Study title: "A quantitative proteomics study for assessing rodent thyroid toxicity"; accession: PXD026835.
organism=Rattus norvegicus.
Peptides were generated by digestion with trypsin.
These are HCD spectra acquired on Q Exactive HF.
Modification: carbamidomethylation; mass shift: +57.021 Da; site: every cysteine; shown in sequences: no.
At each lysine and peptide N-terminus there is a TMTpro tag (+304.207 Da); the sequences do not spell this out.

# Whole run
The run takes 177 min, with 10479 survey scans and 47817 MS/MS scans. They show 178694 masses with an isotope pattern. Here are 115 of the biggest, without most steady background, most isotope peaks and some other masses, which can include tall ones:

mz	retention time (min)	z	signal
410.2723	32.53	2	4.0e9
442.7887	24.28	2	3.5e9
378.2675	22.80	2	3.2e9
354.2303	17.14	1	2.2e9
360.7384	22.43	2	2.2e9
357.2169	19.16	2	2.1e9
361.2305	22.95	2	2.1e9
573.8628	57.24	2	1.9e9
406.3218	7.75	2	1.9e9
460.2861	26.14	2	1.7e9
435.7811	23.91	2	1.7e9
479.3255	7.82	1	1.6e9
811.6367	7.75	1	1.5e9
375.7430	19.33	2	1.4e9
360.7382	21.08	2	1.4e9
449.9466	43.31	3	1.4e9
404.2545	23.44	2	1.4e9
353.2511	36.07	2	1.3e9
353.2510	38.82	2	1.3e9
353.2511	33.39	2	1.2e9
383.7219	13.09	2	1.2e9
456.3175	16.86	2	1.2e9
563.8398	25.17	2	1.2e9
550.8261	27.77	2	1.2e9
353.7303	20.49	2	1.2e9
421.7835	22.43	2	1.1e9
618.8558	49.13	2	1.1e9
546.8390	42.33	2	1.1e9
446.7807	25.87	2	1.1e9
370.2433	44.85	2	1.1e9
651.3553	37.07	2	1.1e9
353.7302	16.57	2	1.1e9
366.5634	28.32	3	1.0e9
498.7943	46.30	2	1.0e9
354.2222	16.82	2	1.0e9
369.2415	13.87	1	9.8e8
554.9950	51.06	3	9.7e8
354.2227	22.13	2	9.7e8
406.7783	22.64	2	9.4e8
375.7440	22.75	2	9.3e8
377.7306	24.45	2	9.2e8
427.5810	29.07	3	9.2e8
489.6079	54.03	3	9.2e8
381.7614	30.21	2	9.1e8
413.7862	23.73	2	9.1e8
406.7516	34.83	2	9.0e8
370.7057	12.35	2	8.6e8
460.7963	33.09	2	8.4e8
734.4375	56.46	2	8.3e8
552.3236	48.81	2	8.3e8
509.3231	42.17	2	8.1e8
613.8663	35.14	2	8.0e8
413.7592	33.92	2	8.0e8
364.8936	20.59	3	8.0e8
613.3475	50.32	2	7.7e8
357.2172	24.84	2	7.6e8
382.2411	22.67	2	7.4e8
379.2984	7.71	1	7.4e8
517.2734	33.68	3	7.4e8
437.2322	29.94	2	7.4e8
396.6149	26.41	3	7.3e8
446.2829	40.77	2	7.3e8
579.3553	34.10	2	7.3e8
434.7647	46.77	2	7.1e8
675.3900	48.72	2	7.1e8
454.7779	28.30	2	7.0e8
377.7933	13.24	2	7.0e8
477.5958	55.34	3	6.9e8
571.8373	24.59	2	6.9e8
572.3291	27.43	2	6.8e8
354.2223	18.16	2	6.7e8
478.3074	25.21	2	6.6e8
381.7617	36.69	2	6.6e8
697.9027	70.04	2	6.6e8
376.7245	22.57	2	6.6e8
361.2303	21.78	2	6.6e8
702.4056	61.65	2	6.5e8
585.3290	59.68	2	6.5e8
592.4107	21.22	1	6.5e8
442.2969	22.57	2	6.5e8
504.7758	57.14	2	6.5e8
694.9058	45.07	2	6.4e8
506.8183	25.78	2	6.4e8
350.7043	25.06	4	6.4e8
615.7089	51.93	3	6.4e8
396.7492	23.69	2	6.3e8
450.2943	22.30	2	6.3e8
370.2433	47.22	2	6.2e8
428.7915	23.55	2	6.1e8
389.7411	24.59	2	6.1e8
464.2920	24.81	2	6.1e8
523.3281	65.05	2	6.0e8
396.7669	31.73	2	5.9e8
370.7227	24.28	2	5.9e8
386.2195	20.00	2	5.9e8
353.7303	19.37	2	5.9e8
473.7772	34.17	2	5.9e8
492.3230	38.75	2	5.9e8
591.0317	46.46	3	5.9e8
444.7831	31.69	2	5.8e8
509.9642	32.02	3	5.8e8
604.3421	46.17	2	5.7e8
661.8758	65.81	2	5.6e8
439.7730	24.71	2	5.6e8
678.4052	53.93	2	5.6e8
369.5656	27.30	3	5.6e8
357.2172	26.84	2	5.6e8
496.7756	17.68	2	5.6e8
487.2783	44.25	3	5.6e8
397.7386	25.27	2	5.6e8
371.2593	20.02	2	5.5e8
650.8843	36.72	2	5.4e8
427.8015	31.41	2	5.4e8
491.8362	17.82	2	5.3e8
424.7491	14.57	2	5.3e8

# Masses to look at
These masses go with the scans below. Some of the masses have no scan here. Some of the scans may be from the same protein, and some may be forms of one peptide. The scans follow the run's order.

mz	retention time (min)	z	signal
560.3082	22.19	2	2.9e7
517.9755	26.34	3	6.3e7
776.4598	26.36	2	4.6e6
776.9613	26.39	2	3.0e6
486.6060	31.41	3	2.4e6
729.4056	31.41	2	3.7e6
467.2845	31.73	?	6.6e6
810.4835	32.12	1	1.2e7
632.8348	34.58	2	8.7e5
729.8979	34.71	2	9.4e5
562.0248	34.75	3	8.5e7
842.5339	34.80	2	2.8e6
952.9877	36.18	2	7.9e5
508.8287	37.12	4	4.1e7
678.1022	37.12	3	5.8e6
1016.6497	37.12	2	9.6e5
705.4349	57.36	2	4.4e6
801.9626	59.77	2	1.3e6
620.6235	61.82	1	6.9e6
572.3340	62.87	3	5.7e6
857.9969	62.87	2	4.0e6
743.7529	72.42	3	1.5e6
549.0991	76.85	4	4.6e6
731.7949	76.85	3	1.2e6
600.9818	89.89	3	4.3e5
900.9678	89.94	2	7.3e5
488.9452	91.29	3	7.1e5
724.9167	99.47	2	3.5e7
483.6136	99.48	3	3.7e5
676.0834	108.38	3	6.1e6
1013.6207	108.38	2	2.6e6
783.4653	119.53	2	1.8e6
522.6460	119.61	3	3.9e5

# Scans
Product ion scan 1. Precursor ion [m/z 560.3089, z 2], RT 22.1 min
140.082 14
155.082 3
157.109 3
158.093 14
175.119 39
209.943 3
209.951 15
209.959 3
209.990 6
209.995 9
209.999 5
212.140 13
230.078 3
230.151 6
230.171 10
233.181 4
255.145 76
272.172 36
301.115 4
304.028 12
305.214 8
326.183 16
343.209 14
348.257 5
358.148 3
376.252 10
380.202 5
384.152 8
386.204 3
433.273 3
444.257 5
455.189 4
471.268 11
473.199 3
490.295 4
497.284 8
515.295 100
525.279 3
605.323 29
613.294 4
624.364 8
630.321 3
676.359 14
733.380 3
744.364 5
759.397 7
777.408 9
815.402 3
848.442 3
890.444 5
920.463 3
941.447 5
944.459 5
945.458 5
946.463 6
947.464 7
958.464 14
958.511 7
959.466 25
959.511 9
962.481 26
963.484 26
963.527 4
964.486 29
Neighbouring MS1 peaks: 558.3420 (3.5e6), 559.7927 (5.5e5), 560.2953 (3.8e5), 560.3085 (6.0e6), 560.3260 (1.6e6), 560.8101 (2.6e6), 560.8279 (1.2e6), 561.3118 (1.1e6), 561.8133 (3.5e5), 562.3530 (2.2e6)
Peak identities:
175.119  y1
272.172  y2
343.209  y3
444.257  y4
515.295  y5
630.321  y6
744.364  y8
376.252  b1
433.273  b2
490.295  b3
605.323  b4
676.359  b5
777.408  b6
848.442  b7
157.109  y1-H2O
158.093  y1-NH3
255.145  y2-NH3
326.183  y3-NH3
497.284  y5-H2O
613.294  y6-NH3
759.397  b6-H2O
348.257  a1
230.078  internal GGD
301.115  internal GGDA
305.214  cleaved tag
What it could be:
1. AGGDATAPR (0.99)

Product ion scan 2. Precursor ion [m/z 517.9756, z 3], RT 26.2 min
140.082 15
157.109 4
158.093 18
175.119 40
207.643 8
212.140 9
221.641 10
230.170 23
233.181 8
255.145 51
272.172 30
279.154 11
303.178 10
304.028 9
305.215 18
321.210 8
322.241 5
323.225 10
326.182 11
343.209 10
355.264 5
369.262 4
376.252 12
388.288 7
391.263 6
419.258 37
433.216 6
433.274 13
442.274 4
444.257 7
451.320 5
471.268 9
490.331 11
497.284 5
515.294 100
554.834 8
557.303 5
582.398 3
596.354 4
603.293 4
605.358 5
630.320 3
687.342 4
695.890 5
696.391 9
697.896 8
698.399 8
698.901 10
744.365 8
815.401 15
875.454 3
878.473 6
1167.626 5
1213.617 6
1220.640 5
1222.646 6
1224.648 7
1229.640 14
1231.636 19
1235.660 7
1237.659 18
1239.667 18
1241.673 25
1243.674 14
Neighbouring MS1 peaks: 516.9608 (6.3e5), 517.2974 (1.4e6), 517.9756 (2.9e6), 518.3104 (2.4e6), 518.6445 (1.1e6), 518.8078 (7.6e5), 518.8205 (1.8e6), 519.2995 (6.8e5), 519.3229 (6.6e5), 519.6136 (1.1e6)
Relative to scan 1, the neutral mass is about 432.30 Da heavier. Recurring here: that scan's y1, y2, y3, y4, y5, y6 and y8.
Peak identities:
175.119  y1
272.172  y2
343.209  y3
444.257  y4
515.294  y5
630.320  y6
687.342  y7
744.365  y8
815.401  y9
369.262  b1²⁺
554.834  b6²⁺
605.358  b7²⁺
157.109  y1-H2O
158.093  y1-NH3
255.145  y2-NH3
326.182  y3-NH3
497.284  y5-H2O
596.354  b7-H2O²⁺
305.215  cleaved tag
What it could be:
1. KAGGDATAPR (0.99)

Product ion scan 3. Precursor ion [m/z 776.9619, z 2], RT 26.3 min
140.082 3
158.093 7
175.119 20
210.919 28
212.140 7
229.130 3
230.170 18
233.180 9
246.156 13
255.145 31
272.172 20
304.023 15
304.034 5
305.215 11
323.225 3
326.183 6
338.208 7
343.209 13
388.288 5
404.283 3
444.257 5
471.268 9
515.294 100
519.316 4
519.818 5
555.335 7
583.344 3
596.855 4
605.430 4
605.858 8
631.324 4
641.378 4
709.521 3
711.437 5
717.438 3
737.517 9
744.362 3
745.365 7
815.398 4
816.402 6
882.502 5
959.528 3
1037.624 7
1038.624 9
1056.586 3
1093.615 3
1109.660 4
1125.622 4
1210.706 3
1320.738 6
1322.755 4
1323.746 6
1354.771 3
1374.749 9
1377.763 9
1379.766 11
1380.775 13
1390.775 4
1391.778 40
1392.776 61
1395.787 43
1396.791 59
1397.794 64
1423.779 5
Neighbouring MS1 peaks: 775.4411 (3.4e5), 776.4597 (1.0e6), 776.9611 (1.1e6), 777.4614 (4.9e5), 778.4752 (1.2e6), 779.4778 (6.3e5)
Peak identities:
175.119  y1
272.172  y2
343.209  y3
444.257  y4
515.294  y5
744.362  y8
815.398  y9
737.517  b1
1037.624  b5
519.316  b5²⁺
158.093  y1-NH3
255.145  y2-NH3
326.183  y3-NH3
709.521  a1
305.215  cleaved tag
519.818  b5²⁺+i
745.365  y8+i
816.402  y9+i
1038.624  b5+i
What it could be:
1. KAGGDATAPR isolated at M+1 (0.99)

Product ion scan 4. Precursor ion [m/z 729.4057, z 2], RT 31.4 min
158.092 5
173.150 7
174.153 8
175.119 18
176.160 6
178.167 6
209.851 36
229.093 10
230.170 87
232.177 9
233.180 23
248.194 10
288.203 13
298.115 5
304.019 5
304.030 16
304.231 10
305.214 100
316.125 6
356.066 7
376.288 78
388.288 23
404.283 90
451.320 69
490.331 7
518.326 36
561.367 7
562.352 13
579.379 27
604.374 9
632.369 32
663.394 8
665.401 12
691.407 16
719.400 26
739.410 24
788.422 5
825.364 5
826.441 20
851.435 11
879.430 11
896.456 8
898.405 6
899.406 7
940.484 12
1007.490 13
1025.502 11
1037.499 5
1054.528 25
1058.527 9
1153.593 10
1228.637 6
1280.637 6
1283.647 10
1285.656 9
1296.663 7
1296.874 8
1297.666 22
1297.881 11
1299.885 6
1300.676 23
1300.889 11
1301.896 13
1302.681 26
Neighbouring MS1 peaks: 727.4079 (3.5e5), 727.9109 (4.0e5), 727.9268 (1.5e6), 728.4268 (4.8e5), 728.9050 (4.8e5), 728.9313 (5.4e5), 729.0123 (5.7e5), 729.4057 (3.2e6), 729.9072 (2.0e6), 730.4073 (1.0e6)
Peak identities:
451.320  y1
579.379  y2
739.410  y3
826.441  y4
940.484  y5
1054.528  y6
404.283  b1
518.326  b2
632.369  b3
719.400  b4
879.430  b5
1007.490  b6
561.367  y2-H2O
562.352  y2-NH3
1037.499  y6-NH3
376.288  a1
490.331  a2
604.374  a3
691.407  a4
851.435  a5
229.093  internal NN
298.115  internal NNS-H2O
316.125  internal NNS
305.214  cleaved tag
What it could be:
1. VNNSCQK (0.99)

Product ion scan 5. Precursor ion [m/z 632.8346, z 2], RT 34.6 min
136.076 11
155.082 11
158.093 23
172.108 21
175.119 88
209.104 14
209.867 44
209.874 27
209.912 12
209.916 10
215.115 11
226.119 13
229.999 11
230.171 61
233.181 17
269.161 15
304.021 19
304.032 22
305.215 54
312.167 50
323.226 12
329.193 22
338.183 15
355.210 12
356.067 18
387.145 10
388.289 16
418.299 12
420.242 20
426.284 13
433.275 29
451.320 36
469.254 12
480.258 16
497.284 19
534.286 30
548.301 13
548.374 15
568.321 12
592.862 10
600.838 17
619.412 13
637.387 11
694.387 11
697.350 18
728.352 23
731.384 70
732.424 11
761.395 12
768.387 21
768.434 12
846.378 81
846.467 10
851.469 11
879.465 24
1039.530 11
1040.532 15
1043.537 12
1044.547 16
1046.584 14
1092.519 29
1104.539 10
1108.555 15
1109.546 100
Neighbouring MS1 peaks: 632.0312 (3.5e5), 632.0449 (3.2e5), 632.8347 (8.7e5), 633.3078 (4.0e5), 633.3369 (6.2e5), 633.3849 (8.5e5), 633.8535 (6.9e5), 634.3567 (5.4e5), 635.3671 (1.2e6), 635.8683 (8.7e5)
Peak identities:
175.119  y1
329.193  y3
497.284  y5
568.321  y6
731.384  y7
534.286  b3
697.350  b4
768.387  b5
158.093  y1-NH3
215.115  y2-NH3
312.167  y3-NH3
480.258  y5-NH3
226.119  internal APG
136.076  immonium Y
305.215  cleaved tag
What it could be:
1. GGDYAPAPGR (0.85)

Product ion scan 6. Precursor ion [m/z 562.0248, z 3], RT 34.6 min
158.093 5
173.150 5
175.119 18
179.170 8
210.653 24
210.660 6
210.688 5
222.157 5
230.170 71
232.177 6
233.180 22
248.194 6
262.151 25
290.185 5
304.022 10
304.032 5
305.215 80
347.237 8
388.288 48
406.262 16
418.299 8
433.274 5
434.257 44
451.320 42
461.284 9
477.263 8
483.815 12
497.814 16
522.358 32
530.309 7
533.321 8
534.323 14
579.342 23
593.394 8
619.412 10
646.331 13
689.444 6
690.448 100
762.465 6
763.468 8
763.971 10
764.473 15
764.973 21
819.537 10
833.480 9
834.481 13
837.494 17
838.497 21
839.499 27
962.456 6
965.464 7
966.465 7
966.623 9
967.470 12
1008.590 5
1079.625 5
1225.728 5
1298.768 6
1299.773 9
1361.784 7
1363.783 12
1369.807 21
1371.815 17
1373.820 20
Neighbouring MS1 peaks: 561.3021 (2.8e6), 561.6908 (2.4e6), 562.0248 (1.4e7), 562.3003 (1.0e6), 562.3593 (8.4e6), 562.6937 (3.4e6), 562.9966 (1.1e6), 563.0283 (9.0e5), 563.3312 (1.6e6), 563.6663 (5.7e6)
Peak identities:
451.320  y1
522.358  y2
593.394  y3
690.448  y4
434.257  b1
497.814  b3²⁺
406.262  a1
534.323  a2
966.623  a3
305.215  cleaved tag
What it could be:
1. EQKPAAK (0.99)

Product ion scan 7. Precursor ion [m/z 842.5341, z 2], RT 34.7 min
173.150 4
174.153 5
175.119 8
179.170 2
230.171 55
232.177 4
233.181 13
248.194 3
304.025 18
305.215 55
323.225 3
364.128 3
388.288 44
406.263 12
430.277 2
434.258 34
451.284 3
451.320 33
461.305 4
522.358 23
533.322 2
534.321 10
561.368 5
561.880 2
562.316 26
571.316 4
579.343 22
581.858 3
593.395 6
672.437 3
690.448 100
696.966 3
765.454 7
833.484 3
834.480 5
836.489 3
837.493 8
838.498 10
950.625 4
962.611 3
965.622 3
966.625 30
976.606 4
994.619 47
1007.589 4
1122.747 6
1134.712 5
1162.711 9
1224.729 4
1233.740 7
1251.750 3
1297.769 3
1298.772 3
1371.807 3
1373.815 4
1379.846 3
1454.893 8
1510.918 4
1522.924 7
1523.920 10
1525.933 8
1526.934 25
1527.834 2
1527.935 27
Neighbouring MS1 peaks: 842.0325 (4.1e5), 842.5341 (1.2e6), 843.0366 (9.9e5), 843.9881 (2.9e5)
Same neutral mass as scan 6, in a different charge state and at about the same time. Shared peaks include that scan's b1, y1, y2, y3 and y4.
Peak identities:
451.320  y1
522.358  y2
593.395  y3
690.448  y4
1122.747  y5
561.880  y5²⁺
434.258  b1
562.316  b2
994.619  b3
1162.711  b5
581.858  b5²⁺
1233.740  b6
672.437  y4-H2O
976.606  b3-H2O
406.263  a1
534.321  a2
966.625  a3
1134.712  a5
561.368  internal QK
305.215  cleaved tag
What it could be:
1. EQKPAAK (0.99)

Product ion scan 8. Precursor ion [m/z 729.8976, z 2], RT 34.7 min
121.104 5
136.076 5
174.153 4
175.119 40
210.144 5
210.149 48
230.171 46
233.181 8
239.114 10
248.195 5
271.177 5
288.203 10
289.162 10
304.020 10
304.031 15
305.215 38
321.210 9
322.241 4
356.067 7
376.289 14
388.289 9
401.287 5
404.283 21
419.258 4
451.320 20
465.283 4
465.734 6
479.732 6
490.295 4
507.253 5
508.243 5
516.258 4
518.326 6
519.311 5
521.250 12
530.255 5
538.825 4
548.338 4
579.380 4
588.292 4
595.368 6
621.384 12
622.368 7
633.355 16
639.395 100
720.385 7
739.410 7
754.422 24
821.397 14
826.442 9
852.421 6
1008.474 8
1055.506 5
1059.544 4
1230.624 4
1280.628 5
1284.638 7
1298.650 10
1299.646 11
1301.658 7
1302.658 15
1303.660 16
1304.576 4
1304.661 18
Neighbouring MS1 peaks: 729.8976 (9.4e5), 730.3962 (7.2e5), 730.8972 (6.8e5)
Compared with scan 4, this peptide measures about 0.98 Da heavier. Shared peaks include scan 4's b1, b2, y1, y2, y3 and y4. Shifted by that mass: scan 4's b3 to 633.355, b4 to 720.385, b6 to 1008.474, y6 to 1055.506.
Peak identities:
451.320  y1
579.380  y2
739.410  y3
826.442  y4
1055.506  y6
404.283  b1
518.326  b2
633.355  b3
720.385  b4
1008.474  b6
376.289  a1
305.215  cleaved tag
What it could be:
1. VNN(deam)SCQK (0.55)
2. VN(deam)NSCQK (0.40)
Positional isomers that this scan does not fully resolve.

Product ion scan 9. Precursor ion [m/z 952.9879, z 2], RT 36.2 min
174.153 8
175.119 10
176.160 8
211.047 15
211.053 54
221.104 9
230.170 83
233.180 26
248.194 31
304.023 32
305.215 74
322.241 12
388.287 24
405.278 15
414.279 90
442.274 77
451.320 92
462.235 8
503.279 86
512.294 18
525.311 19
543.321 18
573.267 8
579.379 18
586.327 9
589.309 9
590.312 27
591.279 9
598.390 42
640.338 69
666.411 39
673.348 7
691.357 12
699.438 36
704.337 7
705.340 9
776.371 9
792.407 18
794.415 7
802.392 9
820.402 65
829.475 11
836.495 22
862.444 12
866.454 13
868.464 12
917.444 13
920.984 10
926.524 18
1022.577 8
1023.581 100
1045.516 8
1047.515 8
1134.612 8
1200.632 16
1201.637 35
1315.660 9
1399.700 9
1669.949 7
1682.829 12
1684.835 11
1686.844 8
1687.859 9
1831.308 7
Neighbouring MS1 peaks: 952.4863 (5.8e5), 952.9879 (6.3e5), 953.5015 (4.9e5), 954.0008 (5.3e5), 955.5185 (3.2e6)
Peak identities: nothing assigned
What it could be: no confident match

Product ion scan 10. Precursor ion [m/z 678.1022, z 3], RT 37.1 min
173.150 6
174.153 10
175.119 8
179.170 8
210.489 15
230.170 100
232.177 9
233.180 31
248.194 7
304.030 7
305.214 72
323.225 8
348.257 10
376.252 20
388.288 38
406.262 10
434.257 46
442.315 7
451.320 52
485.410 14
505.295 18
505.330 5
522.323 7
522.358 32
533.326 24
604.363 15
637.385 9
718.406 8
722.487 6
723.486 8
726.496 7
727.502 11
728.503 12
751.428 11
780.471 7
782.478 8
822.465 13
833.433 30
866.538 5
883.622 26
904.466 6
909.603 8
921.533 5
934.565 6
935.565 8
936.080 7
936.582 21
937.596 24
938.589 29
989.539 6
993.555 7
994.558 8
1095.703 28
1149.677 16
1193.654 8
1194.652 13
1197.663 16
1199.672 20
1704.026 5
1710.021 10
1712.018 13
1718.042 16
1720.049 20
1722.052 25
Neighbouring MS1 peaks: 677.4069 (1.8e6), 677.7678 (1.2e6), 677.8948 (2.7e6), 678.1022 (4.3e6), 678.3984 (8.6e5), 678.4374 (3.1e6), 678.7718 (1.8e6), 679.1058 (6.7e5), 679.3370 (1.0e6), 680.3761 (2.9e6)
Peak identities:
451.320  y1
883.622  y2
442.315  y2²⁺
1095.703  y4
376.252  b1
505.295  b2
937.596  b3
1149.677  b5
348.257  a1
909.603  a3
305.214  cleaved tag
What it could be:
1. AEKPDKK (0.99)

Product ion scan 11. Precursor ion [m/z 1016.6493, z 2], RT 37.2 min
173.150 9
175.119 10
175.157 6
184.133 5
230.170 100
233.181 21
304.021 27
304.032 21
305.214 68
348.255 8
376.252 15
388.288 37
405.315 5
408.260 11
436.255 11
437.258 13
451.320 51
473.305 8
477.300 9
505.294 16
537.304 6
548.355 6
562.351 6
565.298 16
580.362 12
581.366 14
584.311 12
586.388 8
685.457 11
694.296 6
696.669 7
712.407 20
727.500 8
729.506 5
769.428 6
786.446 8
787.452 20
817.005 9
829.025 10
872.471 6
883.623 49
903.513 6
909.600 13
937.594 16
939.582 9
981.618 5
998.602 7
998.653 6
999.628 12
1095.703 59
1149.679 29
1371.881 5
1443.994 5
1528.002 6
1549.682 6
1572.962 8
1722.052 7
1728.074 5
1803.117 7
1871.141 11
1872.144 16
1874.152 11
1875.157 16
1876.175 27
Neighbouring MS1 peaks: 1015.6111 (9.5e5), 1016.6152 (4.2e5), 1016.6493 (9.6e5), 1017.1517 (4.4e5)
Same neutral mass as scan 10, in a different charge state and at about the same time. The peaks in common include scan 10's b1, b2, b3, b5, y1, y2 and y4.
Peak identities:
451.320  y1
883.623  y2
998.653  y3
1095.703  y4
548.355  y4²⁺
1528.002  y5
829.025  y6²⁺
376.252  b1
505.294  b2
937.594  b3
1149.679  b5
981.618  y3-NH3
348.255  a1
477.300  a2
909.600  a3
305.214  cleaved tag
What it could be:
1. AEKPDKK (0.99)

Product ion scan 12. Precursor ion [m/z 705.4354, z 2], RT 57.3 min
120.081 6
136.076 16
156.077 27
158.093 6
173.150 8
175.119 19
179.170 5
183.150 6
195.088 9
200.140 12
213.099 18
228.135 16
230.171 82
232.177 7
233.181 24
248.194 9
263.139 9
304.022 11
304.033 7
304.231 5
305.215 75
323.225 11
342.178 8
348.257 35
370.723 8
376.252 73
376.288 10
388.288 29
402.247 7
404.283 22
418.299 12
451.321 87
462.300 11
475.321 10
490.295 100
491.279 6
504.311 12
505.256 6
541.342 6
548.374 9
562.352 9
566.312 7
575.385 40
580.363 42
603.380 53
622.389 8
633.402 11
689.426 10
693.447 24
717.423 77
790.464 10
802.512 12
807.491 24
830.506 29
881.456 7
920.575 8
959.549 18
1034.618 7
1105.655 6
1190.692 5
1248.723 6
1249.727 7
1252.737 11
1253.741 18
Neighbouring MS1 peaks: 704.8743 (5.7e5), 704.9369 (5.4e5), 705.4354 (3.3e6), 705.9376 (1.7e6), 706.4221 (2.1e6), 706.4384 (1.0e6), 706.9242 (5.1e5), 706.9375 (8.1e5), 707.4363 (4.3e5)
Peak identities:
451.321  y1
580.363  y2
693.447  y3
807.491  y4
920.575  y5
1034.618  y6
376.252  b1
490.295  b2
603.380  b3
717.423  b4
830.506  b5
959.549  b6
562.352  y2-H2O
790.464  y4-NH3
348.257  a1
462.300  a2
575.385  a3
689.426  a4
802.512  a5
200.140  internal NI-CO
228.135  internal NI
342.178  internal NIN
305.215  cleaved tag
What it could be:
1. ANINIEK (0.99)

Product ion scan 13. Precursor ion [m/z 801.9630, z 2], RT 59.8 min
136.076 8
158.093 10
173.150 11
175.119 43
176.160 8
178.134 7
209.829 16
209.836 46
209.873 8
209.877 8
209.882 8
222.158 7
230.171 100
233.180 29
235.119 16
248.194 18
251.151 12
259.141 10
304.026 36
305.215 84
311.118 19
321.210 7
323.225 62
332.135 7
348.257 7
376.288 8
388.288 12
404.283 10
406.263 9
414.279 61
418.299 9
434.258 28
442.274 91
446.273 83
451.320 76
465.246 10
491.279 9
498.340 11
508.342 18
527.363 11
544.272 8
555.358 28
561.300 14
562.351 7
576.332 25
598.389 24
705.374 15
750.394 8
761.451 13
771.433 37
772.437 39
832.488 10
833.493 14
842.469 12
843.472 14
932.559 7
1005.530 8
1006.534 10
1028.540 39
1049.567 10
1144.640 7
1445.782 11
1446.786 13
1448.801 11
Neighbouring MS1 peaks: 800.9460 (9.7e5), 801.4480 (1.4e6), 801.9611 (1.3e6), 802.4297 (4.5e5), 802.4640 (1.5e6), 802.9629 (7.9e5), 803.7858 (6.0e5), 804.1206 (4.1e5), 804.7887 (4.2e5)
Peak identities:
451.320  y1
598.389  y2
761.451  y3
832.488  y4
442.274  b1
555.358  b2
771.433  b4
842.469  b5
1005.530  b6
414.279  a1
527.363  a2
136.076  immonium Y
305.215  cleaved tag
1006.534  b6+i
What it could be:
1. HLTDAYFK (0.99)

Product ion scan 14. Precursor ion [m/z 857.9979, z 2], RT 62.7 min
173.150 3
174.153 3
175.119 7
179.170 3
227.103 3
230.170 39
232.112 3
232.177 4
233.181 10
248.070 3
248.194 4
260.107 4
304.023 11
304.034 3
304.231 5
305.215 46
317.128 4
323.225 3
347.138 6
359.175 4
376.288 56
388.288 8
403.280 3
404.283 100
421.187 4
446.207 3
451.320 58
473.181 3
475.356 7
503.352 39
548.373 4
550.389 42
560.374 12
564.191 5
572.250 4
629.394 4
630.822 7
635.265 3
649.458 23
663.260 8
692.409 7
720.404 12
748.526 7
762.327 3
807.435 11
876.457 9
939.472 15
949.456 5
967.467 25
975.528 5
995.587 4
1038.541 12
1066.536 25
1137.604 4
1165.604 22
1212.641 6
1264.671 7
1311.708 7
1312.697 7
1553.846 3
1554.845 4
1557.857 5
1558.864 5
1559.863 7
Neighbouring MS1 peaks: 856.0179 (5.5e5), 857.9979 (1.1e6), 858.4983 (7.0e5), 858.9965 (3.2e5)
Peak identities:
451.320  y1
550.389  y2
649.458  y3
748.526  y4
995.587  y6
1212.641  y8
1311.708  y9
404.283  b1
503.352  b2
560.374  b3
720.404  b4
807.435  b5
967.467  b6
1066.536  b7
1165.604  b8
1264.671  b9
1137.604  y7-H2O
949.456  b6-H2O
376.288  a1
475.356  a2
692.409  a4
939.472  a6
1038.541  a7
232.112  internal CV-CO
248.070  internal CS
260.107  internal CV
317.128  internal VGC
347.138  internal SCV
359.175  internal CVV
446.207  internal SCVV
305.215  cleaved tag
What it could be:
1. VVGCSCVVVK (0.99)

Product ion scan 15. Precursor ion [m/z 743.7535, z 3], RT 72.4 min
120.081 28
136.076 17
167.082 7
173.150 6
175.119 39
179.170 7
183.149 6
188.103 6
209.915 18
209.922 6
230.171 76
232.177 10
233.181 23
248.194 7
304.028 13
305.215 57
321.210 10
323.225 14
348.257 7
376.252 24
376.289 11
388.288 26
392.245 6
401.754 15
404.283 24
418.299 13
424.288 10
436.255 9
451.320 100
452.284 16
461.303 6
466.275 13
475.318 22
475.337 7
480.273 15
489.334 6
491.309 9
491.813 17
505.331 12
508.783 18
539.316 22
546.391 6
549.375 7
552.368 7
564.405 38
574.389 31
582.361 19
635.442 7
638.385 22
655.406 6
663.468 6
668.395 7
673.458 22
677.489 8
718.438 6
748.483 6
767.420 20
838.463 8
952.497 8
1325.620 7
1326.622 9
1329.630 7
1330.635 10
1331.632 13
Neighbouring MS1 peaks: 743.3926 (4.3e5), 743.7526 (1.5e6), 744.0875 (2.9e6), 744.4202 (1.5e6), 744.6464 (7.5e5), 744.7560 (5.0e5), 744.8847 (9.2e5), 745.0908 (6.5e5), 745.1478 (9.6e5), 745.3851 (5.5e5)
Peak identities: nothing assigned
What it could be: no reliable match

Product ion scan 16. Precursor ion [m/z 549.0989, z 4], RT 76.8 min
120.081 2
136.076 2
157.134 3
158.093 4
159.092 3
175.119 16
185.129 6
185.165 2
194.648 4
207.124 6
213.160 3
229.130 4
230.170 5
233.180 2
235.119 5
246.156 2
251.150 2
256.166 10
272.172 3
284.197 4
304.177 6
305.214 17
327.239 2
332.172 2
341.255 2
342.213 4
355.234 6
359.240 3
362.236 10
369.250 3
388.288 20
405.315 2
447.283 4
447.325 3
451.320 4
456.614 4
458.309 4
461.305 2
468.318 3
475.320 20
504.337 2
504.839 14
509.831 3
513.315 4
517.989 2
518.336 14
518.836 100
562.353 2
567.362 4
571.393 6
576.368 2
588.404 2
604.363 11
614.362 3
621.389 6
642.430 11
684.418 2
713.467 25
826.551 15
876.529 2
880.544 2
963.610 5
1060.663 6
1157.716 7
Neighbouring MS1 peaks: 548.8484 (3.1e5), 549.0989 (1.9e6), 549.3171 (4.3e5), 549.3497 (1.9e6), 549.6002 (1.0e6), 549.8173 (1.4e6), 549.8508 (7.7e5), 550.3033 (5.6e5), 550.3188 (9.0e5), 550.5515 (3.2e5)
Peak identities:
175.119  y1
246.156  y2
359.240  y3
458.309  y4
571.393  y5
642.430  y6
713.467  y7
826.551  y8
963.610  y9
1060.663  y10
1157.716  y11
362.236  b1
475.320  b2
604.363  b3
518.836  b4²⁺
567.362  b5²⁺
684.418  b7²⁺
456.614  b7³⁺
517.989  b9³⁺
158.093  y1-NH3
229.130  y2-NH3
342.213  y3-NH3
509.831  b4-H2O²⁺
447.325  a2
576.368  a3
157.134  internal LA-CO
185.129  internal LA
185.165  internal LV-CO
207.124  internal PH-CO
213.160  internal LV
235.119  internal PH
251.150  internal HL
256.166  internal LAA
284.197  internal ALV
332.172  internal PPH
355.234  internal AALV
369.250  internal LAAL
562.353  internal EK
305.214  cleaved tag
What it could be:
1. GLEKPPHLAALVLAR (0.99)

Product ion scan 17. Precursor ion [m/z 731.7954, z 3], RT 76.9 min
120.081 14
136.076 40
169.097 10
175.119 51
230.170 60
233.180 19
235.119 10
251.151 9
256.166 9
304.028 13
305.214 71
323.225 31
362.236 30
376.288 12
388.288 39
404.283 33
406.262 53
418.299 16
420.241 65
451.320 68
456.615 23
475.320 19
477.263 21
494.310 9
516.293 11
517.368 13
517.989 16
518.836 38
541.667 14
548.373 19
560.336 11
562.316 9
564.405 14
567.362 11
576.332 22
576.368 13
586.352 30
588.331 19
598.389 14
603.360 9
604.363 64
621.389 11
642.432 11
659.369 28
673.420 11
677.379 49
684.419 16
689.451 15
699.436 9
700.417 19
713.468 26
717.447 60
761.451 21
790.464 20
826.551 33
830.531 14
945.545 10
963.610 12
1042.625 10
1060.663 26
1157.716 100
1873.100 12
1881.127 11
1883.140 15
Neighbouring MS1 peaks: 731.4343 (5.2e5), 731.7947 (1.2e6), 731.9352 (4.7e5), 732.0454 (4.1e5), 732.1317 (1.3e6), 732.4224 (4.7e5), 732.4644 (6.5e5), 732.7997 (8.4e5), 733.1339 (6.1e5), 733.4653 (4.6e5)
Same neutral mass as scan 16, in a different charge state and at about the same time. Shared peaks include that scan's b7²⁺, y1, y6, y7, y8, y9, y10 and y11.
Peak identities:
175.119  y1
642.432  y6
713.468  y7
826.551  y8
963.610  y9
1060.663  y10
1157.716  y11
362.236  b1
475.320  b2
604.363  b3
518.836  b4²⁺
567.362  b5²⁺
684.419  b7²⁺
586.352  b3-H2O
576.368  a3
256.166  internal LAA
516.293  internal PPHLA
603.360  internal PHLAAL
305.214  cleaved tag
What it could be:
1. GLEKPPHLAALVLAR (0.99)

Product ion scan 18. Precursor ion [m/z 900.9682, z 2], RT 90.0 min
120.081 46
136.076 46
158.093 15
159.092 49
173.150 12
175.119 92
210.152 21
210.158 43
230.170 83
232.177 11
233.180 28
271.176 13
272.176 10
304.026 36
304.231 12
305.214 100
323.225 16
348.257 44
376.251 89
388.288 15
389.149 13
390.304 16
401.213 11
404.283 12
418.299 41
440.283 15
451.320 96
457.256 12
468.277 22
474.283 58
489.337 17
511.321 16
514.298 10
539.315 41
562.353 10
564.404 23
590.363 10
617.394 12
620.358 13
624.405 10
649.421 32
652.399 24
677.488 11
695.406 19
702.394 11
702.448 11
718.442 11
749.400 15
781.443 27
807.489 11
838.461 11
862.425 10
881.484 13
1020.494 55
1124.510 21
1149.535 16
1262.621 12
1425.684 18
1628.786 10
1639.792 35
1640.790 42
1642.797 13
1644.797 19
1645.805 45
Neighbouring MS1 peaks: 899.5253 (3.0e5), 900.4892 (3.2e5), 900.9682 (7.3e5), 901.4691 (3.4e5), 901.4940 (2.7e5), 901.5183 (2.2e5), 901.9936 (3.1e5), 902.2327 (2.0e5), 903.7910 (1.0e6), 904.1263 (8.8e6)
Peak identities:
175.119  y1
474.283  y3
702.394  y5
862.425  y6
1020.494  y8
1149.535  y9
1262.621  y10
1425.684  y11
376.251  b1
539.315  b2
652.399  b3
781.443  b4
838.461  b5
158.093  y1-NH3
271.176  y2-NH3
457.256  y3-NH3
348.257  a1
511.321  a2
624.405  a3
389.149  internal CVE
136.076  immonium Y
159.092  immonium W
305.214  cleaved tag
What it could be:
1. AYLEGTCVEWLR (0.99)

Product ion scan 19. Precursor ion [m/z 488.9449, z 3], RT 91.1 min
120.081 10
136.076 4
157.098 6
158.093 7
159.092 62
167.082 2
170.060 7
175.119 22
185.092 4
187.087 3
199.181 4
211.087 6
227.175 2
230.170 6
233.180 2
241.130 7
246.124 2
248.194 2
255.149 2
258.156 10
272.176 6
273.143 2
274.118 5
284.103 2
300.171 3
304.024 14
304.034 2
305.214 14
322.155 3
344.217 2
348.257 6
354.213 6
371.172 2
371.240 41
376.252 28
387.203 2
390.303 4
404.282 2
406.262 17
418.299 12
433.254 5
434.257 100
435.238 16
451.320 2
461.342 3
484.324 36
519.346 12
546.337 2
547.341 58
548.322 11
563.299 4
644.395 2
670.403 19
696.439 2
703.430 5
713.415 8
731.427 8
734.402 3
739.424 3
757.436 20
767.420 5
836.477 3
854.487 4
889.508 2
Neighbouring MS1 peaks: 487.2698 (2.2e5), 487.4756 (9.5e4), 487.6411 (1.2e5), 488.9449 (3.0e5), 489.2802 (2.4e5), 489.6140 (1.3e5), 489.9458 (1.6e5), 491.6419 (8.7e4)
Peak identities:
175.119  y1
322.155  y2
435.238  y3
548.322  y4
734.402  y5
434.257  b1
547.341  b2
644.395  b3
731.427  b4
158.093  y1-NH3
258.156  y2-CH4SO
371.240  y3-CH4SO
484.324  y4-CH4SO
670.403  y5-CH4SO
757.436  y6-CH4SO
854.487  y7-CH4SO
713.415  b4-H2O
406.262  a1
519.346  a2
703.430  a4
157.098  internal PS-CO
167.082  internal PS-H2O
185.092  internal PS
199.181  internal IL-CO
227.175  internal IL
246.124  internal SW-CO
272.176  internal WI-CO
274.118  internal SW
300.171  internal WI
371.172  internal PSW
387.203  internal SWI
159.092  immonium W
305.214  cleaved tag
What it could be:
1. ELPSWILM(ox)R (0.99)

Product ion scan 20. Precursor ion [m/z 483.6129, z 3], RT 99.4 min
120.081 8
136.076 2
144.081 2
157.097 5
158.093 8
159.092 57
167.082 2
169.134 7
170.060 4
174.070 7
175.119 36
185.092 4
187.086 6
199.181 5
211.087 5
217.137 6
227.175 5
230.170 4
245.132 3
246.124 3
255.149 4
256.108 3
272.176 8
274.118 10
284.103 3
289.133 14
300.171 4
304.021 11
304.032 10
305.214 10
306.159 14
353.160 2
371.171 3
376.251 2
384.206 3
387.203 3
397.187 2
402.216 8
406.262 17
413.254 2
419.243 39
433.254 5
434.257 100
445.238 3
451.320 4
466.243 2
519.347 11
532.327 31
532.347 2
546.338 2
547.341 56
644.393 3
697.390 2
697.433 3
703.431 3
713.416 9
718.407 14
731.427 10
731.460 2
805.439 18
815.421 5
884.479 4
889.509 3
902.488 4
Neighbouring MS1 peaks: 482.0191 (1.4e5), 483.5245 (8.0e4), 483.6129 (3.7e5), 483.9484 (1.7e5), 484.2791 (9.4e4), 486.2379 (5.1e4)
Against scan 19, this peptide measures about 16.00 Da lighter. Recurring here: scan 19's b1, b2, b3, b4 and y1. Moved by the same mass: that scan's y2 to 306.159, y3 to 419.243, y4 to 532.327, y5 to 718.407.
Peak identities:
175.119  y1
306.159  y2
419.243  y3
532.327  y4
718.407  y5
805.439  y6
902.488  y7
434.257  b1
547.341  b2
644.393  b3
731.427  b4
158.093  y1-NH3
289.133  y2-NH3
402.216  y3-NH3
884.479  y7-H2O
713.416  b4-H2O
406.262  a1
519.347  a2
703.431  a4
157.097  internal PS-CO
167.082  internal PS-H2O
185.092  internal PS
199.181  internal IL-CO
217.137  internal LM-CO
227.175  internal IL
245.132  internal LM
246.124  internal SW-CO
256.108  internal SW-H2O
272.176  internal WI-CO
274.118  internal SW
300.171  internal WI
353.160  internal PSW-H2O
371.171  internal PSW
387.203  internal SWI
413.254  internal WIL
159.092  immonium W
305.214  cleaved tag
What it could be:
1. ELPSWILMR (0.99)

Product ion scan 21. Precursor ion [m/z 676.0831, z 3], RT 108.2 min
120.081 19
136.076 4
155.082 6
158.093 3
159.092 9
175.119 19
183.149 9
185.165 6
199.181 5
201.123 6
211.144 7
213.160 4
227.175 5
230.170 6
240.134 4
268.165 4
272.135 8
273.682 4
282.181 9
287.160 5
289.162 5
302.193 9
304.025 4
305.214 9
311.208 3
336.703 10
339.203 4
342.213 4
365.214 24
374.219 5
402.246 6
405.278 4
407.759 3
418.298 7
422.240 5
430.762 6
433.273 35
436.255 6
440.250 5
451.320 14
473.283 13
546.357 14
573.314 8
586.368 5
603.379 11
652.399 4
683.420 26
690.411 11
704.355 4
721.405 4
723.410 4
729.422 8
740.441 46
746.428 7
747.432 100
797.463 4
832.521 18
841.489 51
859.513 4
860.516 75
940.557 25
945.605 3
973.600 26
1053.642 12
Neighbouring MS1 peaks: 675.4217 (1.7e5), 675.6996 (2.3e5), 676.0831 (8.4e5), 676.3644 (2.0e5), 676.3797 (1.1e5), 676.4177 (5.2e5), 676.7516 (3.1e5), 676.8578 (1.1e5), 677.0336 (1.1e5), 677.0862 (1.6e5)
Peak identities:
175.119  y1
289.162  y2
402.246  y3
473.283  y4
586.368  y5
683.420  y6
342.213  y6²⁺
740.441  y7
841.489  y8
940.557  y9
1053.642  y10
433.273  b1
546.357  b2
603.379  b3
690.411  b4
747.432  b5
860.516  b6
973.600  b7
158.093  y1-NH3
272.135  y2-NH3
723.410  y7-NH3
729.422  b5-H2O
405.278  a1
832.521  a6
945.605  a7
155.082  internal GP
183.149  internal PL-CO
185.165  internal LV-CO
199.181  internal LL-CO
201.123  internal VT
211.144  internal PL
213.160  internal LV
227.175  internal LL
268.165  internal GPL
282.181  internal PLA
339.203  internal GPLA
305.214  cleaved tag
What it could be:
1. QLGSGLLLVTGPLALNR (0.99)

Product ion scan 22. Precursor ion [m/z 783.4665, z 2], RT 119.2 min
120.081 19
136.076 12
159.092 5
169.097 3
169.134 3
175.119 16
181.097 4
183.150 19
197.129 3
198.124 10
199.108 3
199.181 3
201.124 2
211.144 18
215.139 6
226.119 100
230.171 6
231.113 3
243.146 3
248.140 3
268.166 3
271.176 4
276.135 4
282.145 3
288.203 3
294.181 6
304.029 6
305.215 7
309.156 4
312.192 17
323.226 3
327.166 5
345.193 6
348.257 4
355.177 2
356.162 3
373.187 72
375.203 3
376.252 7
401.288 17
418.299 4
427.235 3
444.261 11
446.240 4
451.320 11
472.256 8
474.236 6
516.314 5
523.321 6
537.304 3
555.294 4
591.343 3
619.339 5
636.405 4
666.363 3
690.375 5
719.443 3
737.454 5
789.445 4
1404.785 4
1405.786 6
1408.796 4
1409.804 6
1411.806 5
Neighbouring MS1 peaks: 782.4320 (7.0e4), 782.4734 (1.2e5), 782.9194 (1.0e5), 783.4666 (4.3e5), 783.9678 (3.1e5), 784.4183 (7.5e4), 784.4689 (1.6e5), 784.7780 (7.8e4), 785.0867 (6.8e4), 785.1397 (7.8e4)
Peak identities:
175.119  y1
288.203  y2
401.288  y3
516.314  y4
376.252  b1
523.321  b2
636.405  b3
737.454  b4
271.176  y2-NH3
719.443  b4-H2O
348.257  a1
120.081  immonium F
305.215  cleaved tag
What it could be:
1. AFLTLAEDILR (0.99)

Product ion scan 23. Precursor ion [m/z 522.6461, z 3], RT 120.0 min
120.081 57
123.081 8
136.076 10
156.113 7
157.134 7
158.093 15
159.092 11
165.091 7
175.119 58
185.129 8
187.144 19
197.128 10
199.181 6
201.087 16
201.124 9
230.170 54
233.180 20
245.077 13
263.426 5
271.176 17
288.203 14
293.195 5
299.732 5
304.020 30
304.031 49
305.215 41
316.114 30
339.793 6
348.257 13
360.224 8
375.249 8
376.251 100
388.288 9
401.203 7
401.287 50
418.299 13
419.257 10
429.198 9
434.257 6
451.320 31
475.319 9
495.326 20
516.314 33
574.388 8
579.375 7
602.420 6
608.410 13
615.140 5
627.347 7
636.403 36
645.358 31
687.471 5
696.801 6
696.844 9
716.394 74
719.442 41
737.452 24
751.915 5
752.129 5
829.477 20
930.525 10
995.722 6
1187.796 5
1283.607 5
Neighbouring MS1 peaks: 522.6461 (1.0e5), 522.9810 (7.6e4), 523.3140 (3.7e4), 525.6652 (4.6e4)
Same neutral mass as scan 22, at another charge. Shared peaks include scan 22's b1, b3, b4, y1, y2, y3 and y4.
Peak identities:
175.119  y1
288.203  y2
401.287  y3
516.314  y4
645.358  y5
716.394  y6
829.477  y7
930.525  y8
376.251  b1
636.403  b3
737.452  b4
158.093  y1-NH3
271.176  y2-NH3
627.347  y5-H2O
719.442  b4-H2O
348.257  a1
495.326  a2
608.410  a3
157.134  internal LA-CO
185.129  internal LA
201.087  internal AE
245.077  internal ED
316.114  internal AED
429.198  internal LAED
120.081  immonium F
305.215  cleaved tag
What it could be:
1. AFLTLAEDILR (0.99)

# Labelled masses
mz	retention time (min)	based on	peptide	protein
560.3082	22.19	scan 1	AGGDATAPR	Rpl6
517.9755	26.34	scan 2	KAGGDATAPR	Rpl6
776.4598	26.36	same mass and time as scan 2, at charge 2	KAGGDATAPR	Rpl6
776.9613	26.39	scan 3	KAGGDATAPR isolated at M+1	Rpl6
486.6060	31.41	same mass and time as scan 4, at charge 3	VNNSCQK	Cmas
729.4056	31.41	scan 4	VNNSCQK	Cmas
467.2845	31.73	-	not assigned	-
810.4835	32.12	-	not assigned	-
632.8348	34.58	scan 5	GGDYAPAPGR	RT1.A1(f)
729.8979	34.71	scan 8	VNN(deam)SCQK (site uncertain)	Cmas
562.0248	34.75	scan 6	EQKPAAK	Rpl6
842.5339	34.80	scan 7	EQKPAAK	Rpl6
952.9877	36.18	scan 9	not assigned	-
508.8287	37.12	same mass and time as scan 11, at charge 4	AEKPDKK	Rpl6
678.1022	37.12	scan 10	AEKPDKK	Rpl6
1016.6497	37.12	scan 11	AEKPDKK	Rpl6
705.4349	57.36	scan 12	ANINIEK	Rab10
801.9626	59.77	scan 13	HLTDAYFK	Rpl6
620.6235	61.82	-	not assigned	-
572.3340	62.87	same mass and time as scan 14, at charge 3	VVGCSCVVVK	Rps12
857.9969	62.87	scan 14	VVGCSCVVVK	Rps12
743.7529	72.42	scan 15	not assigned	-
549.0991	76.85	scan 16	GLEKPPHLAALVLAR	Cmas
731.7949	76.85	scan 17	GLEKPPHLAALVLAR	Cmas
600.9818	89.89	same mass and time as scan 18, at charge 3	AYLEGTCVEWLR	RT1.A1(f)
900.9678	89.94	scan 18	AYLEGTCVEWLR	RT1.A1(f)
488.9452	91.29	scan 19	ELPSWILM(ox)R	Atp5mf
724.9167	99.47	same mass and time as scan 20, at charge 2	ELPSWILMR	Atp5mf
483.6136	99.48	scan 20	ELPSWILMR	Atp5mf
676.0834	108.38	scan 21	QLGSGLLLVTGPLALNR	Rpl6
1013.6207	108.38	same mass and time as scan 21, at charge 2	QLGSGLLLVTGPLALNR	Rpl6
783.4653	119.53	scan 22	AFLTLAEDILR	Rab10
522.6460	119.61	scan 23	AFLTLAEDILR	Rab10

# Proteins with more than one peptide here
- Scans 1, 2, 3, 6, 7, 10, 11, 13 and 21: 6 peptides of Large ribosomal subunit protein eL6 (Rpl6, P21533). These scans cover residues 6-29, 177-193 and 221-228 of its 298 residues.
- Scans 4, 8, 16 and 17: 2 peptides of N-acylneuraminate cytidylyltransferase (Cmas, P69060). These scans cover residues 36-50 and 426-432 of its 432 residues.
- Scans 5 and 18: 2 peptides of RT1.A1(F) protein (RT1.A1(f), Q31257). These scans cover residues 158-169 and 323-332 of its 347 residues.
- Scans 12, 22 and 23: 2 peptides of small monomeric GTPase (Rab10, M0R717). These scans cover residues 155-172 of its 200 residues.